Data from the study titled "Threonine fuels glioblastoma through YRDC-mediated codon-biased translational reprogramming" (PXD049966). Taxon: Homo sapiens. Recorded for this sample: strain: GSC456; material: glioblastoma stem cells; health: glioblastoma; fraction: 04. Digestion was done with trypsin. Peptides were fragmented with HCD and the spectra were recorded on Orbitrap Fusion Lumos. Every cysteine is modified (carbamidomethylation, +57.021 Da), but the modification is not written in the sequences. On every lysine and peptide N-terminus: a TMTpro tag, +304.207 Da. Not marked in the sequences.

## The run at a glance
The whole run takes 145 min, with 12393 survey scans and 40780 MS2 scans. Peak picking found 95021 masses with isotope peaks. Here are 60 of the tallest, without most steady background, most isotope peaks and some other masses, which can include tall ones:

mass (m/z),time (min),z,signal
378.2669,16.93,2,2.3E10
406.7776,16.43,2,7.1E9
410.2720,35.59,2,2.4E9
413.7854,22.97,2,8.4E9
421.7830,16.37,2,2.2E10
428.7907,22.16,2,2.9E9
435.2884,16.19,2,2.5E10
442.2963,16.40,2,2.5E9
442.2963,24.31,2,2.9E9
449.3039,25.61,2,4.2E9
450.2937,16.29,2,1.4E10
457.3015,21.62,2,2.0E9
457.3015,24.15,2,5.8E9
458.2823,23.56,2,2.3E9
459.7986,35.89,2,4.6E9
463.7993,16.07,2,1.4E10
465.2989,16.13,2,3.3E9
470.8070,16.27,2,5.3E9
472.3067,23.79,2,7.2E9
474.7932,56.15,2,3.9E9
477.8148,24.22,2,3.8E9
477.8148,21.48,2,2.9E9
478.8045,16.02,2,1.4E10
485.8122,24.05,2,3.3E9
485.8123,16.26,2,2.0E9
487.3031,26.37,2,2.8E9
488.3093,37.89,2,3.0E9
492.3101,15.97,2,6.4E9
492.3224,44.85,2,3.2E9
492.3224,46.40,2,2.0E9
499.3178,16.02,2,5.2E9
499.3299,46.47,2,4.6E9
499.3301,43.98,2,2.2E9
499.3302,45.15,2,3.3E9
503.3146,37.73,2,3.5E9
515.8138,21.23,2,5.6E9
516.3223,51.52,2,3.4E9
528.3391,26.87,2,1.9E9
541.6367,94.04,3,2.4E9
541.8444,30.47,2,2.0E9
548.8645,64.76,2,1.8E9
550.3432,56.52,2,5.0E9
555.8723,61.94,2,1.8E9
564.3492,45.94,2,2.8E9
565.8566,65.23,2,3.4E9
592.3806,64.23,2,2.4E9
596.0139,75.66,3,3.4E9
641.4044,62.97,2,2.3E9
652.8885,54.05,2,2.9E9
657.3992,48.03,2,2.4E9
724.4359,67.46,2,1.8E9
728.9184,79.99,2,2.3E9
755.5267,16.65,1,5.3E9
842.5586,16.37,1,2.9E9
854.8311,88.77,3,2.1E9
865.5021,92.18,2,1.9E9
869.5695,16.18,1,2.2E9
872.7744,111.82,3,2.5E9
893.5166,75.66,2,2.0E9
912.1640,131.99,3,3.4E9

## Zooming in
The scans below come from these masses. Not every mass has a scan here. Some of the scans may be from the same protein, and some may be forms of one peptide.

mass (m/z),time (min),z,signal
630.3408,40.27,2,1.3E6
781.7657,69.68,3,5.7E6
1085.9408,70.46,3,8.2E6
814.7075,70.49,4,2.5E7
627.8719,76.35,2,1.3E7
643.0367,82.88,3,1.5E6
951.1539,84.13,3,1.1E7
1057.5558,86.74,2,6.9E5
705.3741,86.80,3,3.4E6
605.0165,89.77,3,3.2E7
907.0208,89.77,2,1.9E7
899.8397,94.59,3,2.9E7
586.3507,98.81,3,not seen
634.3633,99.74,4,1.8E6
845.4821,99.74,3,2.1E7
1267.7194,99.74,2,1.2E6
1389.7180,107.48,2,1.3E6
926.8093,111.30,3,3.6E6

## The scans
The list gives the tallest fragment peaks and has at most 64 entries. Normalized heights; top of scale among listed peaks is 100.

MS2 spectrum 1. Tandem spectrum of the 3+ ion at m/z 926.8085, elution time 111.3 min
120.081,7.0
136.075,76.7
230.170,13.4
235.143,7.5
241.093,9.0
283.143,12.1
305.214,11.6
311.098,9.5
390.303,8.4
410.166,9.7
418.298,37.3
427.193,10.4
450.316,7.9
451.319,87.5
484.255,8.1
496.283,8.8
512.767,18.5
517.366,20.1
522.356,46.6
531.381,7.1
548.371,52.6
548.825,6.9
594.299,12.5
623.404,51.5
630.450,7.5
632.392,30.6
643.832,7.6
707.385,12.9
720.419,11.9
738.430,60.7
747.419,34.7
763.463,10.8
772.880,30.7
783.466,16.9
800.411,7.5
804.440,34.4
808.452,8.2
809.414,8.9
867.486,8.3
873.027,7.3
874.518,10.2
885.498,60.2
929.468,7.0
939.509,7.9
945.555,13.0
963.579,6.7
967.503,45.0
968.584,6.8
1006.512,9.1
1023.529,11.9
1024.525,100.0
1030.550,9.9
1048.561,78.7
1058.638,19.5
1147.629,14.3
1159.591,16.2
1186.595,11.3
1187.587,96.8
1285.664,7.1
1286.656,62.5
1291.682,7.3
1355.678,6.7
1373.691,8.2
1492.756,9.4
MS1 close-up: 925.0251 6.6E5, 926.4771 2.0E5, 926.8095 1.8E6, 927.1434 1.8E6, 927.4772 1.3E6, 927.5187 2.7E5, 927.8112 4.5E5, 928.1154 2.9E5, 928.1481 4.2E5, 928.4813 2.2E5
Call: IVDN[Deamidated]GYGYVSNGSVYFDTAK
Estimated confidence: firm, 99%
Assigned peaks: 451.319 [y1], 522.356 [y2], 623.404 [y3], 738.430 [y4], 885.498 [y5], 1048.561 [y6], 1147.629 [y7], 1291.682 [y9], 1492.756 [y11], 418.298 [b1], 517.366 [b2], 632.392 [b3], 747.419 [b4], 804.440 [b5], 967.503 [b6], 1024.525 [b7], 1187.587 [b8], 1286.656 [b9], 1373.691 [b10], 720.419 [y4-H2O], 867.486 [y5-H2O], 1030.550 [y6-H2O], 1006.512 [b7-H2O], 1355.678 [b10-H2O], 390.303 [a1], 939.509 [a6], 1159.591 [a8], 120.081 [immonium F], 136.075 [immonium Y], 305.214 [tag ion]

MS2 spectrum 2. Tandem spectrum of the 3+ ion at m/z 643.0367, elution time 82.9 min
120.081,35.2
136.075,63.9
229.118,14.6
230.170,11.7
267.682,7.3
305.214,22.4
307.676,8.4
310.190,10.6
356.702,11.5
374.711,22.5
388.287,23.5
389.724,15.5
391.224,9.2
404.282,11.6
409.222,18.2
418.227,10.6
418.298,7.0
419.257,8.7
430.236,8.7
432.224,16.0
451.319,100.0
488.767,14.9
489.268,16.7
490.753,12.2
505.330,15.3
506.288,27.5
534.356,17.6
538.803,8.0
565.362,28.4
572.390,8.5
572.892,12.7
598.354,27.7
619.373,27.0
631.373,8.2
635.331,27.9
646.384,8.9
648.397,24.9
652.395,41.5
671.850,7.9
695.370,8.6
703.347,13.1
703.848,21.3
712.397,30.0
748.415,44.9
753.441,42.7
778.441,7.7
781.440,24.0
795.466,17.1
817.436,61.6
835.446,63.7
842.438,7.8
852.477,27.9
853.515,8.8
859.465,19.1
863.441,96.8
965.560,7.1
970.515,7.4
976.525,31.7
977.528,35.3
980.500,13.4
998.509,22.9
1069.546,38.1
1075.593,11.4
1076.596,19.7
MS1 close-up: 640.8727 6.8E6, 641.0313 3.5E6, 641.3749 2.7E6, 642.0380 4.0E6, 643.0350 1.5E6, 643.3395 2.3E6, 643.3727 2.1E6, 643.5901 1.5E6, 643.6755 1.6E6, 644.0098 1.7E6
Call: SGGELDIVVTSNK
Estimated confidence: firm, 99%
Assigned peaks: 451.319 [y1], 565.362 [y2], 652.395 [y3], 753.441 [y4], 506.288 [b3], 635.331 [b4], 748.415 [b5], 863.441 [b6], 976.525 [b7], 1075.593 [b8], 305.214 [tag ion], 977.528 [b7 iso1]
Looks chimeric with: NSLESYAFNM[Oxidation]K/3 at m/z 643.34, with 598.354 [y2], 619.373 [b3], 712.397 [y3], 835.446 [b5], 859.465 [y4], 998.509 [b6], 1069.546 [b7]

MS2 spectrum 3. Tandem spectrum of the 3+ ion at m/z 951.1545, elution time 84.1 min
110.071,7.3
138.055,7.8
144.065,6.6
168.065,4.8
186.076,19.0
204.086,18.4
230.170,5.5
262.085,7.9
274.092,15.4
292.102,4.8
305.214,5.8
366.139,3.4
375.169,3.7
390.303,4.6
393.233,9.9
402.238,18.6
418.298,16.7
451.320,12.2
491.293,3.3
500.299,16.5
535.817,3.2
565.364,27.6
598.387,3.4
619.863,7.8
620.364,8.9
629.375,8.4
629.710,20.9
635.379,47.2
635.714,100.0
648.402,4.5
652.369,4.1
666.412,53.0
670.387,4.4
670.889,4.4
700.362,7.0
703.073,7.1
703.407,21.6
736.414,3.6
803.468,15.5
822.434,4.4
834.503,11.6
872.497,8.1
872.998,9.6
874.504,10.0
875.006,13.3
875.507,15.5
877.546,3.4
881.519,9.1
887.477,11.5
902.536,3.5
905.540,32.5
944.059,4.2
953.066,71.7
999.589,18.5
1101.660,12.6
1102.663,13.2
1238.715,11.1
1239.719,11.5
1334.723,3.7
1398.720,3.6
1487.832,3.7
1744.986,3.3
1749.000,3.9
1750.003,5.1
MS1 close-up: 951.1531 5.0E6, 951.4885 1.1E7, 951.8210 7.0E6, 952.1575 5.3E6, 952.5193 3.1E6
Call: IFTPAAPVHTNK and O-linked sugar of composition HexNAc1Hex1NeuAc2 (+947.323 Da), position not fixed by the fragments
Estimated confidence: good, 90%
Assigned peaks: 451.320 [y1], 803.468 [y4], 402.238 [y4^2+], 902.536 [y5], 999.589 [y6], 500.299 [y6^2+], 535.817 [y7^2+], 418.298 [b1], 565.364 [b2], 666.412 [b3], 834.503 [b5], 905.540 [b6], 1101.660 [b8], 1238.715 [b9], 619.863 [b9^2+], 670.387 [b10^2+], 393.233 [y4-H2O^2+], 491.293 [y6-H2O^2+], 648.402 [b3-H2O], 390.303 [a1], 877.546 [a6], 138.055 [HexNAc fragment oxonium], 144.065 [HexNAc fragment oxonium], 168.065 [HexNAc-2H2O oxonium], 186.076 [HexNAc-H2O oxonium], 204.086 [HexNAc oxonium], 274.092 [NeuAc-H2O oxonium], 292.102 [NeuAc oxonium], 366.139 [HexHexNAc oxonium], 635.379 [Y0^3+], 703.073 [Y1^3+], 110.071 [immonium H], 305.214 [tag ion], 620.364 [b9^2+ iso1], 635.714 [Y0^3+ iso1], 670.889 [b10^2+ iso1], 1102.663 [b8 iso1], 1239.719 [b9 iso1]

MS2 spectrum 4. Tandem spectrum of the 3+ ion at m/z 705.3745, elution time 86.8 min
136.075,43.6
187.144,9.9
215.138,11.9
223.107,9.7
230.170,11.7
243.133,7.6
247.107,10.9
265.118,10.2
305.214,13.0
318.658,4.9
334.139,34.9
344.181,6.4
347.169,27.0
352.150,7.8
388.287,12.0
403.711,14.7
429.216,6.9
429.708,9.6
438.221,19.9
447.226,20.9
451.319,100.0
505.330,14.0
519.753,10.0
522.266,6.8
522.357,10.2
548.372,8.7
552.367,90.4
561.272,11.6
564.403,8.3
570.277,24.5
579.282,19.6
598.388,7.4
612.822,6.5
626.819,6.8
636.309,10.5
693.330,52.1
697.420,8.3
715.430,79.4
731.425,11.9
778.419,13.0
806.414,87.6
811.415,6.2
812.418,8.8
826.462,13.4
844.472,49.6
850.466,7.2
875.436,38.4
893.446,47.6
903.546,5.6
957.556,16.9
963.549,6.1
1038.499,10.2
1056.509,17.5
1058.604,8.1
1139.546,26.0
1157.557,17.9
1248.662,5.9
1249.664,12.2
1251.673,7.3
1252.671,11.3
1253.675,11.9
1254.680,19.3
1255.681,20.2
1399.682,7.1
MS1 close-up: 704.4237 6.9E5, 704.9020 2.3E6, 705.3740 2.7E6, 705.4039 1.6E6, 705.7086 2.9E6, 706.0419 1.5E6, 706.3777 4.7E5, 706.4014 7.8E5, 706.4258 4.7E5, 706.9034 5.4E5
Call: GCNGLSYTLEYTK
Estimated confidence: firm, 99%
Assigned peaks: 451.319 [y1], 552.367 [y2], 715.430 [y3], 844.472 [y4], 957.556 [y5], 1058.604 [y6], 522.266 [b2], 636.309 [b3], 693.330 [b4], 806.414 [b5], 893.446 [b6], 1056.509 [b7], 1157.557 [b8], 1399.682 [b10], 697.420 [y3-H2O], 826.462 [y4-H2O], 875.436 [b6-H2O], 1038.499 [b7-H2O], 1139.546 [b8-H2O], 778.419 [a5], 187.144 [internal TL-CO], 215.138 [internal TL], 243.133 [internal LE], 247.107 [internal YT-H2O], 265.118 [internal YT], 334.139 [internal SYT-H2O], 344.181 [internal TLE], 352.150 [internal SYT], 136.075 [immonium Y], 305.214 [tag ion]

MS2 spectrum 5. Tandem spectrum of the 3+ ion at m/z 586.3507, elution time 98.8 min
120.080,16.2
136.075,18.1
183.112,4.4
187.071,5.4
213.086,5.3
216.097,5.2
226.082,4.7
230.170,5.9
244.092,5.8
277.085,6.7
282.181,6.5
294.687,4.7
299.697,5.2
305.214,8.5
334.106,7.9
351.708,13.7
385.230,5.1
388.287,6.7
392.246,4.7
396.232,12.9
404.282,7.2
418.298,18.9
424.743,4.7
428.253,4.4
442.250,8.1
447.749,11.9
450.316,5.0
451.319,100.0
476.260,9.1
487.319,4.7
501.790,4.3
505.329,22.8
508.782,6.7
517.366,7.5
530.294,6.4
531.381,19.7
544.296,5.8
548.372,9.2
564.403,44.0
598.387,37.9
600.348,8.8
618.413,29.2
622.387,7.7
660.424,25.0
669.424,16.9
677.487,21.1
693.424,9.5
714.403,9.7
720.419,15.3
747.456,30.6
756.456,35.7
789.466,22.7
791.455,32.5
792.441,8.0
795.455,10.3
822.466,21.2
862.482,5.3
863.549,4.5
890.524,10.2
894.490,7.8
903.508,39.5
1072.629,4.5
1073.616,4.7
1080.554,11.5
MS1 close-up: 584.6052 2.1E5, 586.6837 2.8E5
Call: SLLEM[Oxidation]GELLK
Estimated confidence: firm, 99%
Assigned peaks: 451.319 [y1], 564.403 [y2], 677.487 [y3], 863.549 [y5], 392.246 [b1], 505.329 [b2], 618.413 [b3], 747.456 [b4], 894.490 [b5], 1080.554 [b7], 487.319 [b2-H2O], 334.106 [internal EM[Oxidation]G], 305.214 [tag ion]

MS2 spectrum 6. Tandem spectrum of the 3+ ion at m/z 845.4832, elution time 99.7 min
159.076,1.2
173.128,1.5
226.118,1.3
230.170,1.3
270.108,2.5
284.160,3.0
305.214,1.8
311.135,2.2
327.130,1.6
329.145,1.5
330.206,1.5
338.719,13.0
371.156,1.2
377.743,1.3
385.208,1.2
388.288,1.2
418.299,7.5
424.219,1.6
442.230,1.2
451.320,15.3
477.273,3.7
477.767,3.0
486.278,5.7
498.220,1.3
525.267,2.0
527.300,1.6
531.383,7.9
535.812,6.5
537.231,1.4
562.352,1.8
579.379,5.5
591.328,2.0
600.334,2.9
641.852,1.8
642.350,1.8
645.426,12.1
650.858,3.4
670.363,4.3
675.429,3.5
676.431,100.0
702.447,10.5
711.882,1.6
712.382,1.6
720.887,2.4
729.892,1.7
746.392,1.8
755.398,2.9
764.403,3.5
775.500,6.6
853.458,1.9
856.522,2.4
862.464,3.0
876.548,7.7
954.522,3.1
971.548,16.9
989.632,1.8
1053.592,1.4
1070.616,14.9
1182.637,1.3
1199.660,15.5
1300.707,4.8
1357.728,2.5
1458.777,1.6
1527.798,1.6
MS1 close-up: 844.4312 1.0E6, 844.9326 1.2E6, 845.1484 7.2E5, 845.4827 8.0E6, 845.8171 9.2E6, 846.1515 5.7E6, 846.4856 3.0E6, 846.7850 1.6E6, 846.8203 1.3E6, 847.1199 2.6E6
Call: LLNGPGDVETGTSITVPQK
Estimated confidence: firm, 99%
Assigned peaks: 451.320 [y1], 579.379 [y2], 676.431 [y3], 338.719 [y3^2+], 775.500 [y4], 876.548 [y5], 989.632 [y6], 418.299 [b1], 531.383 [b2], 645.426 [b3], 702.447 [b4], 856.522 [b6], 971.548 [b7], 1070.616 [b8], 1199.660 [b9], 1300.707 [b10], 1357.728 [b11], 1458.777 [b12], 562.352 [y2-NH3], 330.206 [y3-NH3^2+], 954.522 [b7-NH3], 1053.592 [b8-NH3], 1182.637 [b9-NH3], 1527.798 [b13-H2O], 159.076 [internal TG], 226.118 [internal PQ], 270.108 [internal PGD], 327.130 [internal GPGD], 498.220 [internal PGDVE], 305.214 [tag ion]

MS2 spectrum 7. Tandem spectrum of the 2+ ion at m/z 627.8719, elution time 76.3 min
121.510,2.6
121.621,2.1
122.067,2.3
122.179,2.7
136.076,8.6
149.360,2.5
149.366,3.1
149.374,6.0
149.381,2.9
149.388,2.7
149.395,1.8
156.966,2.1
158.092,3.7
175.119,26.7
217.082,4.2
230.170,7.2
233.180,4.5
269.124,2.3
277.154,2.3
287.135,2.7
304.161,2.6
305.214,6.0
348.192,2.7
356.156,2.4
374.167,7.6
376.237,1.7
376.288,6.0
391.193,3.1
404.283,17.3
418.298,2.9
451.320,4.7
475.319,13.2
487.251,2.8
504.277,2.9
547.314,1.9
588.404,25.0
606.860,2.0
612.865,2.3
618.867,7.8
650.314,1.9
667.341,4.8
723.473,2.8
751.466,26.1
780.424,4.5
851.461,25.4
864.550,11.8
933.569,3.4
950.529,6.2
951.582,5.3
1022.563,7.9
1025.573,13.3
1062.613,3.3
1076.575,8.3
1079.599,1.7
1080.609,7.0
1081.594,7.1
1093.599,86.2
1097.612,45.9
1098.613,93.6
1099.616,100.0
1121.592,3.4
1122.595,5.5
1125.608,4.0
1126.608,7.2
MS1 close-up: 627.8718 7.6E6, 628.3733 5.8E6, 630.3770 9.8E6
Call: VAIYLSER
Estimated confidence: firm, 99%
Assigned peaks: 175.119 [y1], 304.161 [y2], 391.193 [y3], 504.277 [y4], 667.341 [y5], 780.424 [y6], 851.461 [y7], 404.283 [b1], 475.319 [b2], 588.404 [b3], 751.466 [b4], 864.550 [b5], 951.582 [b6], 158.092 [y1-NH3], 287.135 [y2-NH3], 374.167 [y3-NH3], 487.251 [y4-NH3], 650.314 [y5-NH3], 933.569 [b6-H2O], 1062.613 [b7-H2O], 376.288 [a1], 723.473 [a4], 618.867 [prec-H2O^2+], 348.192 [internal AIY], 136.076 [immonium Y], 305.214 [tag ion]

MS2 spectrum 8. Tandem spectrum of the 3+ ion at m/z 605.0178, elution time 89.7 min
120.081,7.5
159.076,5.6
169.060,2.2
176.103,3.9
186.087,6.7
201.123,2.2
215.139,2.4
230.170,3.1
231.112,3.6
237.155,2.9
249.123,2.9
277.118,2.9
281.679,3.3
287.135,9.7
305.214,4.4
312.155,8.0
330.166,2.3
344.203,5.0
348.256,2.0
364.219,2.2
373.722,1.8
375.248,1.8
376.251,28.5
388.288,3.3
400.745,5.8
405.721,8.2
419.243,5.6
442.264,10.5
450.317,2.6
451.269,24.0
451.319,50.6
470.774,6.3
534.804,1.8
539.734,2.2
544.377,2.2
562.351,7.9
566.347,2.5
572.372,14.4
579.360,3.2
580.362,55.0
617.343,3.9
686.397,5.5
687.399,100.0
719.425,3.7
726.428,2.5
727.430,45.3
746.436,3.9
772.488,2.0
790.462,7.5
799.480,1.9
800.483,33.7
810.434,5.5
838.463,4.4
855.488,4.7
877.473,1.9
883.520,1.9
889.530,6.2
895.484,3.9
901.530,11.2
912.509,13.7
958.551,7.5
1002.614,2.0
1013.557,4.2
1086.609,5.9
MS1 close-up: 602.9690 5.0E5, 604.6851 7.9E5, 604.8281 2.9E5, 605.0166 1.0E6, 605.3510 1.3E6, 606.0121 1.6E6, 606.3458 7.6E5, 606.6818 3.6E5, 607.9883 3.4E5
Call: APVDITGQFEK
Estimated confidence: firm, 99%
Assigned peaks: 451.319 [y1], 580.362 [y2], 727.430 [y3], 364.219 [y3^2+], 855.488 [y4], 912.509 [y5], 1013.557 [y6], 376.251 [b1], 572.372 [b3], 687.399 [b4], 800.483 [b5], 901.530 [b6], 958.551 [b7], 1086.609 [b8], 562.351 [y2-H2O], 281.679 [y2-H2O^2+], 838.463 [y4-NH3], 419.243 [y4-H2O^2+], 895.484 [y5-NH3], 883.520 [b6-H2O], 348.256 [a1], 544.377 [a3], 772.488 [a5], 159.076 [internal TG], 186.087 [internal GQ], 215.139 [internal IT], 249.123 [internal FE-CO], 277.118 [internal FE], 287.135 [internal TGQ], 312.155 [internal PVD], 330.166 [internal DIT], 120.081 [immonium F], 305.214 [tag ion]

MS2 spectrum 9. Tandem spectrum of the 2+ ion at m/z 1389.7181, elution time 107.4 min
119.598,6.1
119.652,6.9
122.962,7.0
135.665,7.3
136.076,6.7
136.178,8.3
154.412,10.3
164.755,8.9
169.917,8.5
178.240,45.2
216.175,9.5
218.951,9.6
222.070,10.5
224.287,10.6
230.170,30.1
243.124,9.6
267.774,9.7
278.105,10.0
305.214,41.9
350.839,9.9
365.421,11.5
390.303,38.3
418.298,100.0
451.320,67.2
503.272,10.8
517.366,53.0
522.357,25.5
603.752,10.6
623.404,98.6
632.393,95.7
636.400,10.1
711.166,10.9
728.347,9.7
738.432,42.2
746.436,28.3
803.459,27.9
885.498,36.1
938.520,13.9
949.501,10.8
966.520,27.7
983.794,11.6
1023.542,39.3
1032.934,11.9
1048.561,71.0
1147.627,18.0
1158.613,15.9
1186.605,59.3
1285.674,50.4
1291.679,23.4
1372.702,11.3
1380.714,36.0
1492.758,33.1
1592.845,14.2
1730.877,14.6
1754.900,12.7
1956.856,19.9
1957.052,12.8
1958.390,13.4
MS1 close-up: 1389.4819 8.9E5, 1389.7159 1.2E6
Call: IVDNGYGYVSNGSVYFDTAK picked at isotope +1
Estimated confidence: firm, 99%
Assigned peaks: 451.320 [y1], 522.357 [y2], 623.404 [y3], 738.432 [y4], 885.498 [y5], 1048.561 [y6], 1147.627 [y7], 1291.679 [y9], 1492.758 [y11], 1754.900 [y13], 418.298 [b1], 517.366 [b2], 632.393 [b3], 746.436 [b4], 803.459 [b5], 966.520 [b6], 1023.542 [b7], 1186.605 [b8], 1285.674 [b9], 1372.702 [b10], 949.501 [b6-NH3], 390.303 [a1], 938.520 [a6], 1158.613 [a8], 1380.714 [prec-NH3^2+], 136.076 [immonium Y], 305.214 [tag ion]

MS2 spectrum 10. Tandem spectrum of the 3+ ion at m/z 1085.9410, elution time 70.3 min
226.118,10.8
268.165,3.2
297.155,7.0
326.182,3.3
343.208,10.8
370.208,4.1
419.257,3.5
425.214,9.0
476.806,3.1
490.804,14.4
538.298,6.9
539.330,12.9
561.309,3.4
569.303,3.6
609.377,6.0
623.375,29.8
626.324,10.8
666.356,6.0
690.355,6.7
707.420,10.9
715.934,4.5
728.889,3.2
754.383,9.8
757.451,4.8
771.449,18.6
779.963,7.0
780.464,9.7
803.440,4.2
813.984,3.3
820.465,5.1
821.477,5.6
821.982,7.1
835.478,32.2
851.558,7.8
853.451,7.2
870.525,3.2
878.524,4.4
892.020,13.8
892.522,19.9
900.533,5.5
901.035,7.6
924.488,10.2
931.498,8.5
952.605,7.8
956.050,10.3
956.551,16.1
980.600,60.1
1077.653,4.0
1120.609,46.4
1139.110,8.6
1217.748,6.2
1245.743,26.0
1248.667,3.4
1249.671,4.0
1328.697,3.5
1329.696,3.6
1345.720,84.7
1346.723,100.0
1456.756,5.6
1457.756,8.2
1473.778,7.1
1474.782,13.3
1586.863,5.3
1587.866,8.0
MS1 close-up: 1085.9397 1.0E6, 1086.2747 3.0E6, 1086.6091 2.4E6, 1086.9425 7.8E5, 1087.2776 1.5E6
Call: NKEPPAPAQQLQPQPVAVQGPEPAR
Estimated confidence: firm, 99%
Assigned peaks: 343.208 [y3], 569.303 [y5], 626.324 [y6], 754.383 [y7], 853.451 [y8], 924.488 [y9], 1120.609 [y11], 1248.667 [y12], 1345.720 [y13], 1473.778 [y14], 1586.863 [y15], 419.257 [b1], 851.558 [b2], 980.600 [b3], 490.804 [b3^2+], 1077.653 [b4], 539.330 [b4^2+], 1245.743 [b6], 623.375 [b6^2+], 707.420 [b8^2+], 771.449 [b9^2+], 835.478 [b10^2+], 892.020 [b11^2+], 956.050 [b12^2+], 326.182 [y3-NH3], 1328.697 [y13-NH3], 1456.756 [y14-NH3], 952.605 [a3], 1217.748 [a6], 226.118 [internal QP], 268.165 [internal PVA], 297.155 [internal PAQ], 370.208 [internal QQL], 425.214 [internal PAQQ], 538.298 [internal PAQQL], 666.356 [internal PAQQLQ], 892.522 [b11^2+ iso1], 956.551 [b12^2+ iso1], 1249.671 [y12 iso1], 1329.696 [y13-NH3 iso1], 1346.723 [y13 iso1], 1457.756 [y14-NH3 iso1], 1587.866 [y15 iso1]

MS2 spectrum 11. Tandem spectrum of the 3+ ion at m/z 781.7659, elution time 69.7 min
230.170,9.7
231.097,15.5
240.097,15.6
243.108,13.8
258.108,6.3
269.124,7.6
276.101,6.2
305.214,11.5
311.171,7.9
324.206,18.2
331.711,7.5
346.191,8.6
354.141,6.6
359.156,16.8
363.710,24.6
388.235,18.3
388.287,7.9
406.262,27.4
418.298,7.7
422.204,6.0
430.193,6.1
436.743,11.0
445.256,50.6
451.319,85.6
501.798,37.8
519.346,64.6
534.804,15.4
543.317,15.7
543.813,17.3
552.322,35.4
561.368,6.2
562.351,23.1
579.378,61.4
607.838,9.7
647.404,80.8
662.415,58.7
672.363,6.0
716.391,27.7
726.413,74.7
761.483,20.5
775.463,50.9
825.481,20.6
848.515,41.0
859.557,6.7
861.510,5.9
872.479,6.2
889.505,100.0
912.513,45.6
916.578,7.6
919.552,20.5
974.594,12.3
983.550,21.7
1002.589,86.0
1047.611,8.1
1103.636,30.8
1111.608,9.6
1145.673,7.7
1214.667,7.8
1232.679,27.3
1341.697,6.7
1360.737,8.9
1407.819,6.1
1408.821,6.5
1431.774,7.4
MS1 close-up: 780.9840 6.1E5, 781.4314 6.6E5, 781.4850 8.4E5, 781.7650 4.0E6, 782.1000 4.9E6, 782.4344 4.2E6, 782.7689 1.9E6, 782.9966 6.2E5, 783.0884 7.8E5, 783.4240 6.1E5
Call: TIQQNITEQASVM[Oxidation]QK
Estimated confidence: firm, 99%
Assigned peaks: 451.319 [y1], 579.378 [y2], 726.413 [y3], 363.710 [y3^2+], 825.481 [y4], 912.513 [y5], 983.550 [y6], 1111.608 [y7], 1341.697 [y9], 406.262 [b1], 519.346 [b2], 647.404 [b3], 775.463 [b4], 889.505 [b5], 1002.589 [b6], 1103.636 [b7], 1232.679 [b8], 1360.737 [b9], 1431.774 [b10], 561.368 [y2-H2O], 562.351 [y2-NH3], 662.415 [y3-CH4SO], 331.711 [y3-CH4SO^2+], 761.483 [y4-CH4SO], 848.515 [y5-CH4SO], 919.552 [y6-CH4SO], 1047.611 [y7-CH4SO], 872.479 [b5-NH3], 1214.667 [b8-H2O], 861.510 [a5], 974.594 [a6], 231.097 [internal TE], 240.097 [internal EQ-H2O], 243.108 [internal QN], 258.108 [internal EQ], 276.101 [internal M[Oxidation]Q], 359.156 [internal TEQ], 430.193 [internal TEQA], 305.214 [tag ion]

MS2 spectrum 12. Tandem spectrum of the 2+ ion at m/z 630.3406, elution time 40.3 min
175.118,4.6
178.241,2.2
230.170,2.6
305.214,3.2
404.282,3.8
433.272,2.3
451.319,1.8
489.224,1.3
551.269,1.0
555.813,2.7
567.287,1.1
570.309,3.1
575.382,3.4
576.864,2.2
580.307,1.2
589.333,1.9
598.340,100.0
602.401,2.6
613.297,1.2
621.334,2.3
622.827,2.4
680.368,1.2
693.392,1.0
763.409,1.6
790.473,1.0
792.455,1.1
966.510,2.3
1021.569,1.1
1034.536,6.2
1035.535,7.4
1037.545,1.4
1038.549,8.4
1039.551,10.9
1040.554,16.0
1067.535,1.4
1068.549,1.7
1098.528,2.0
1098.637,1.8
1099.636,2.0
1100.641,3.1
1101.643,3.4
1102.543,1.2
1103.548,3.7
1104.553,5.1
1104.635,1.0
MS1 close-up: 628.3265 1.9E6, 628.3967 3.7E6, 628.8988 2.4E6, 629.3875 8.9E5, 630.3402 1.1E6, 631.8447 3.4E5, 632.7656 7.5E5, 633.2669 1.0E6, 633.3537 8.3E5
Call: QM[Oxidation]IYSAAR
Estimated confidence: good, 90%
Assigned peaks: 175.118 [y1], 567.287 [y5], 680.368 [y6], 433.272 [b1], 580.307 [b2], 693.392 [b3], 763.409 [y7-CH4SO], 792.455 [b4-CH4SO], 598.340 [prec-CH4SO^2+], 621.334 [prec-H2O^2+], 305.214 [tag ion]

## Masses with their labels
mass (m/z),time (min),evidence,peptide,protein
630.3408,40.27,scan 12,QM[Oxidation]IYSAAR,PRRC1
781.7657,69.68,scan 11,TIQQNITEQASVM[Oxidation]QK,VCPIP1
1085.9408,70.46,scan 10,NKEPPAPAQQLQPQPVAVQGPEPAR,TMEM165
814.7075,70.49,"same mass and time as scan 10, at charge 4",NKEPPAPAQQLQPQPVAVQGPEPAR,TMEM165
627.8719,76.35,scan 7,VAIYLSER,COQ7
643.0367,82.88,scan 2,SGGELDIVVTSNK,PRRC1
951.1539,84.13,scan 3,"IFTPAAPVHTNK and O-linked sugar of composition HexNAc1Hex1NeuAc2 (+947.323 Da), position not fixed by the fragments",TMEM165
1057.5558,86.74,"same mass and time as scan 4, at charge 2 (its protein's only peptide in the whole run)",GCNGLSYTLEYTK,ISCA1 (rests on one peptide)
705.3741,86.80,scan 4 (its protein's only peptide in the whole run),GCNGLSYTLEYTK,ISCA1 (rests on one peptide)
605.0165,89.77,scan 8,APVDITGQFEK,CARS1
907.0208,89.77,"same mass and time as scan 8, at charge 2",APVDITGQFEK,CARS1
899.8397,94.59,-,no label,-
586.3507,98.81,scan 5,SLLEM[Oxidation]GELLK,NAA25
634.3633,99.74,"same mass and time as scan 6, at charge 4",LLNGPGDVETGTSITVPQK,TMEM165
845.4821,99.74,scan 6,LLNGPGDVETGTSITVPQK,TMEM165
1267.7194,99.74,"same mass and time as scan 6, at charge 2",LLNGPGDVETGTSITVPQK,TMEM165
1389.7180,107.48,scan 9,IVDNGYGYVSNGSVYFDTAK picked at isotope +1,CARS1
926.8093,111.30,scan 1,IVDN[Deamidated]GYGYVSNGSVYFDTAK,CARS1

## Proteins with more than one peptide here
- Scans 1, 8 and 9: 2 peptides of Cysteine--tRNA ligase, cytoplasmic (CARS1, P49589). These scans cover residues 255-274 and 472-482 of its 748 residues.
- Scans 2 and 12: 2 peptides of Protein PRRC1 (PRRC1, Q96M27). These scans cover residues 254-266 and 423-430 of its 445 residues.
- Scans 3, 6 and 10: 3 peptides of Putative divalent cation/proton antiporter TMEM165 (TMEM165, Q9HC07). These scans cover residues 43-67, 71-82 and 209-227 of its 324 residues.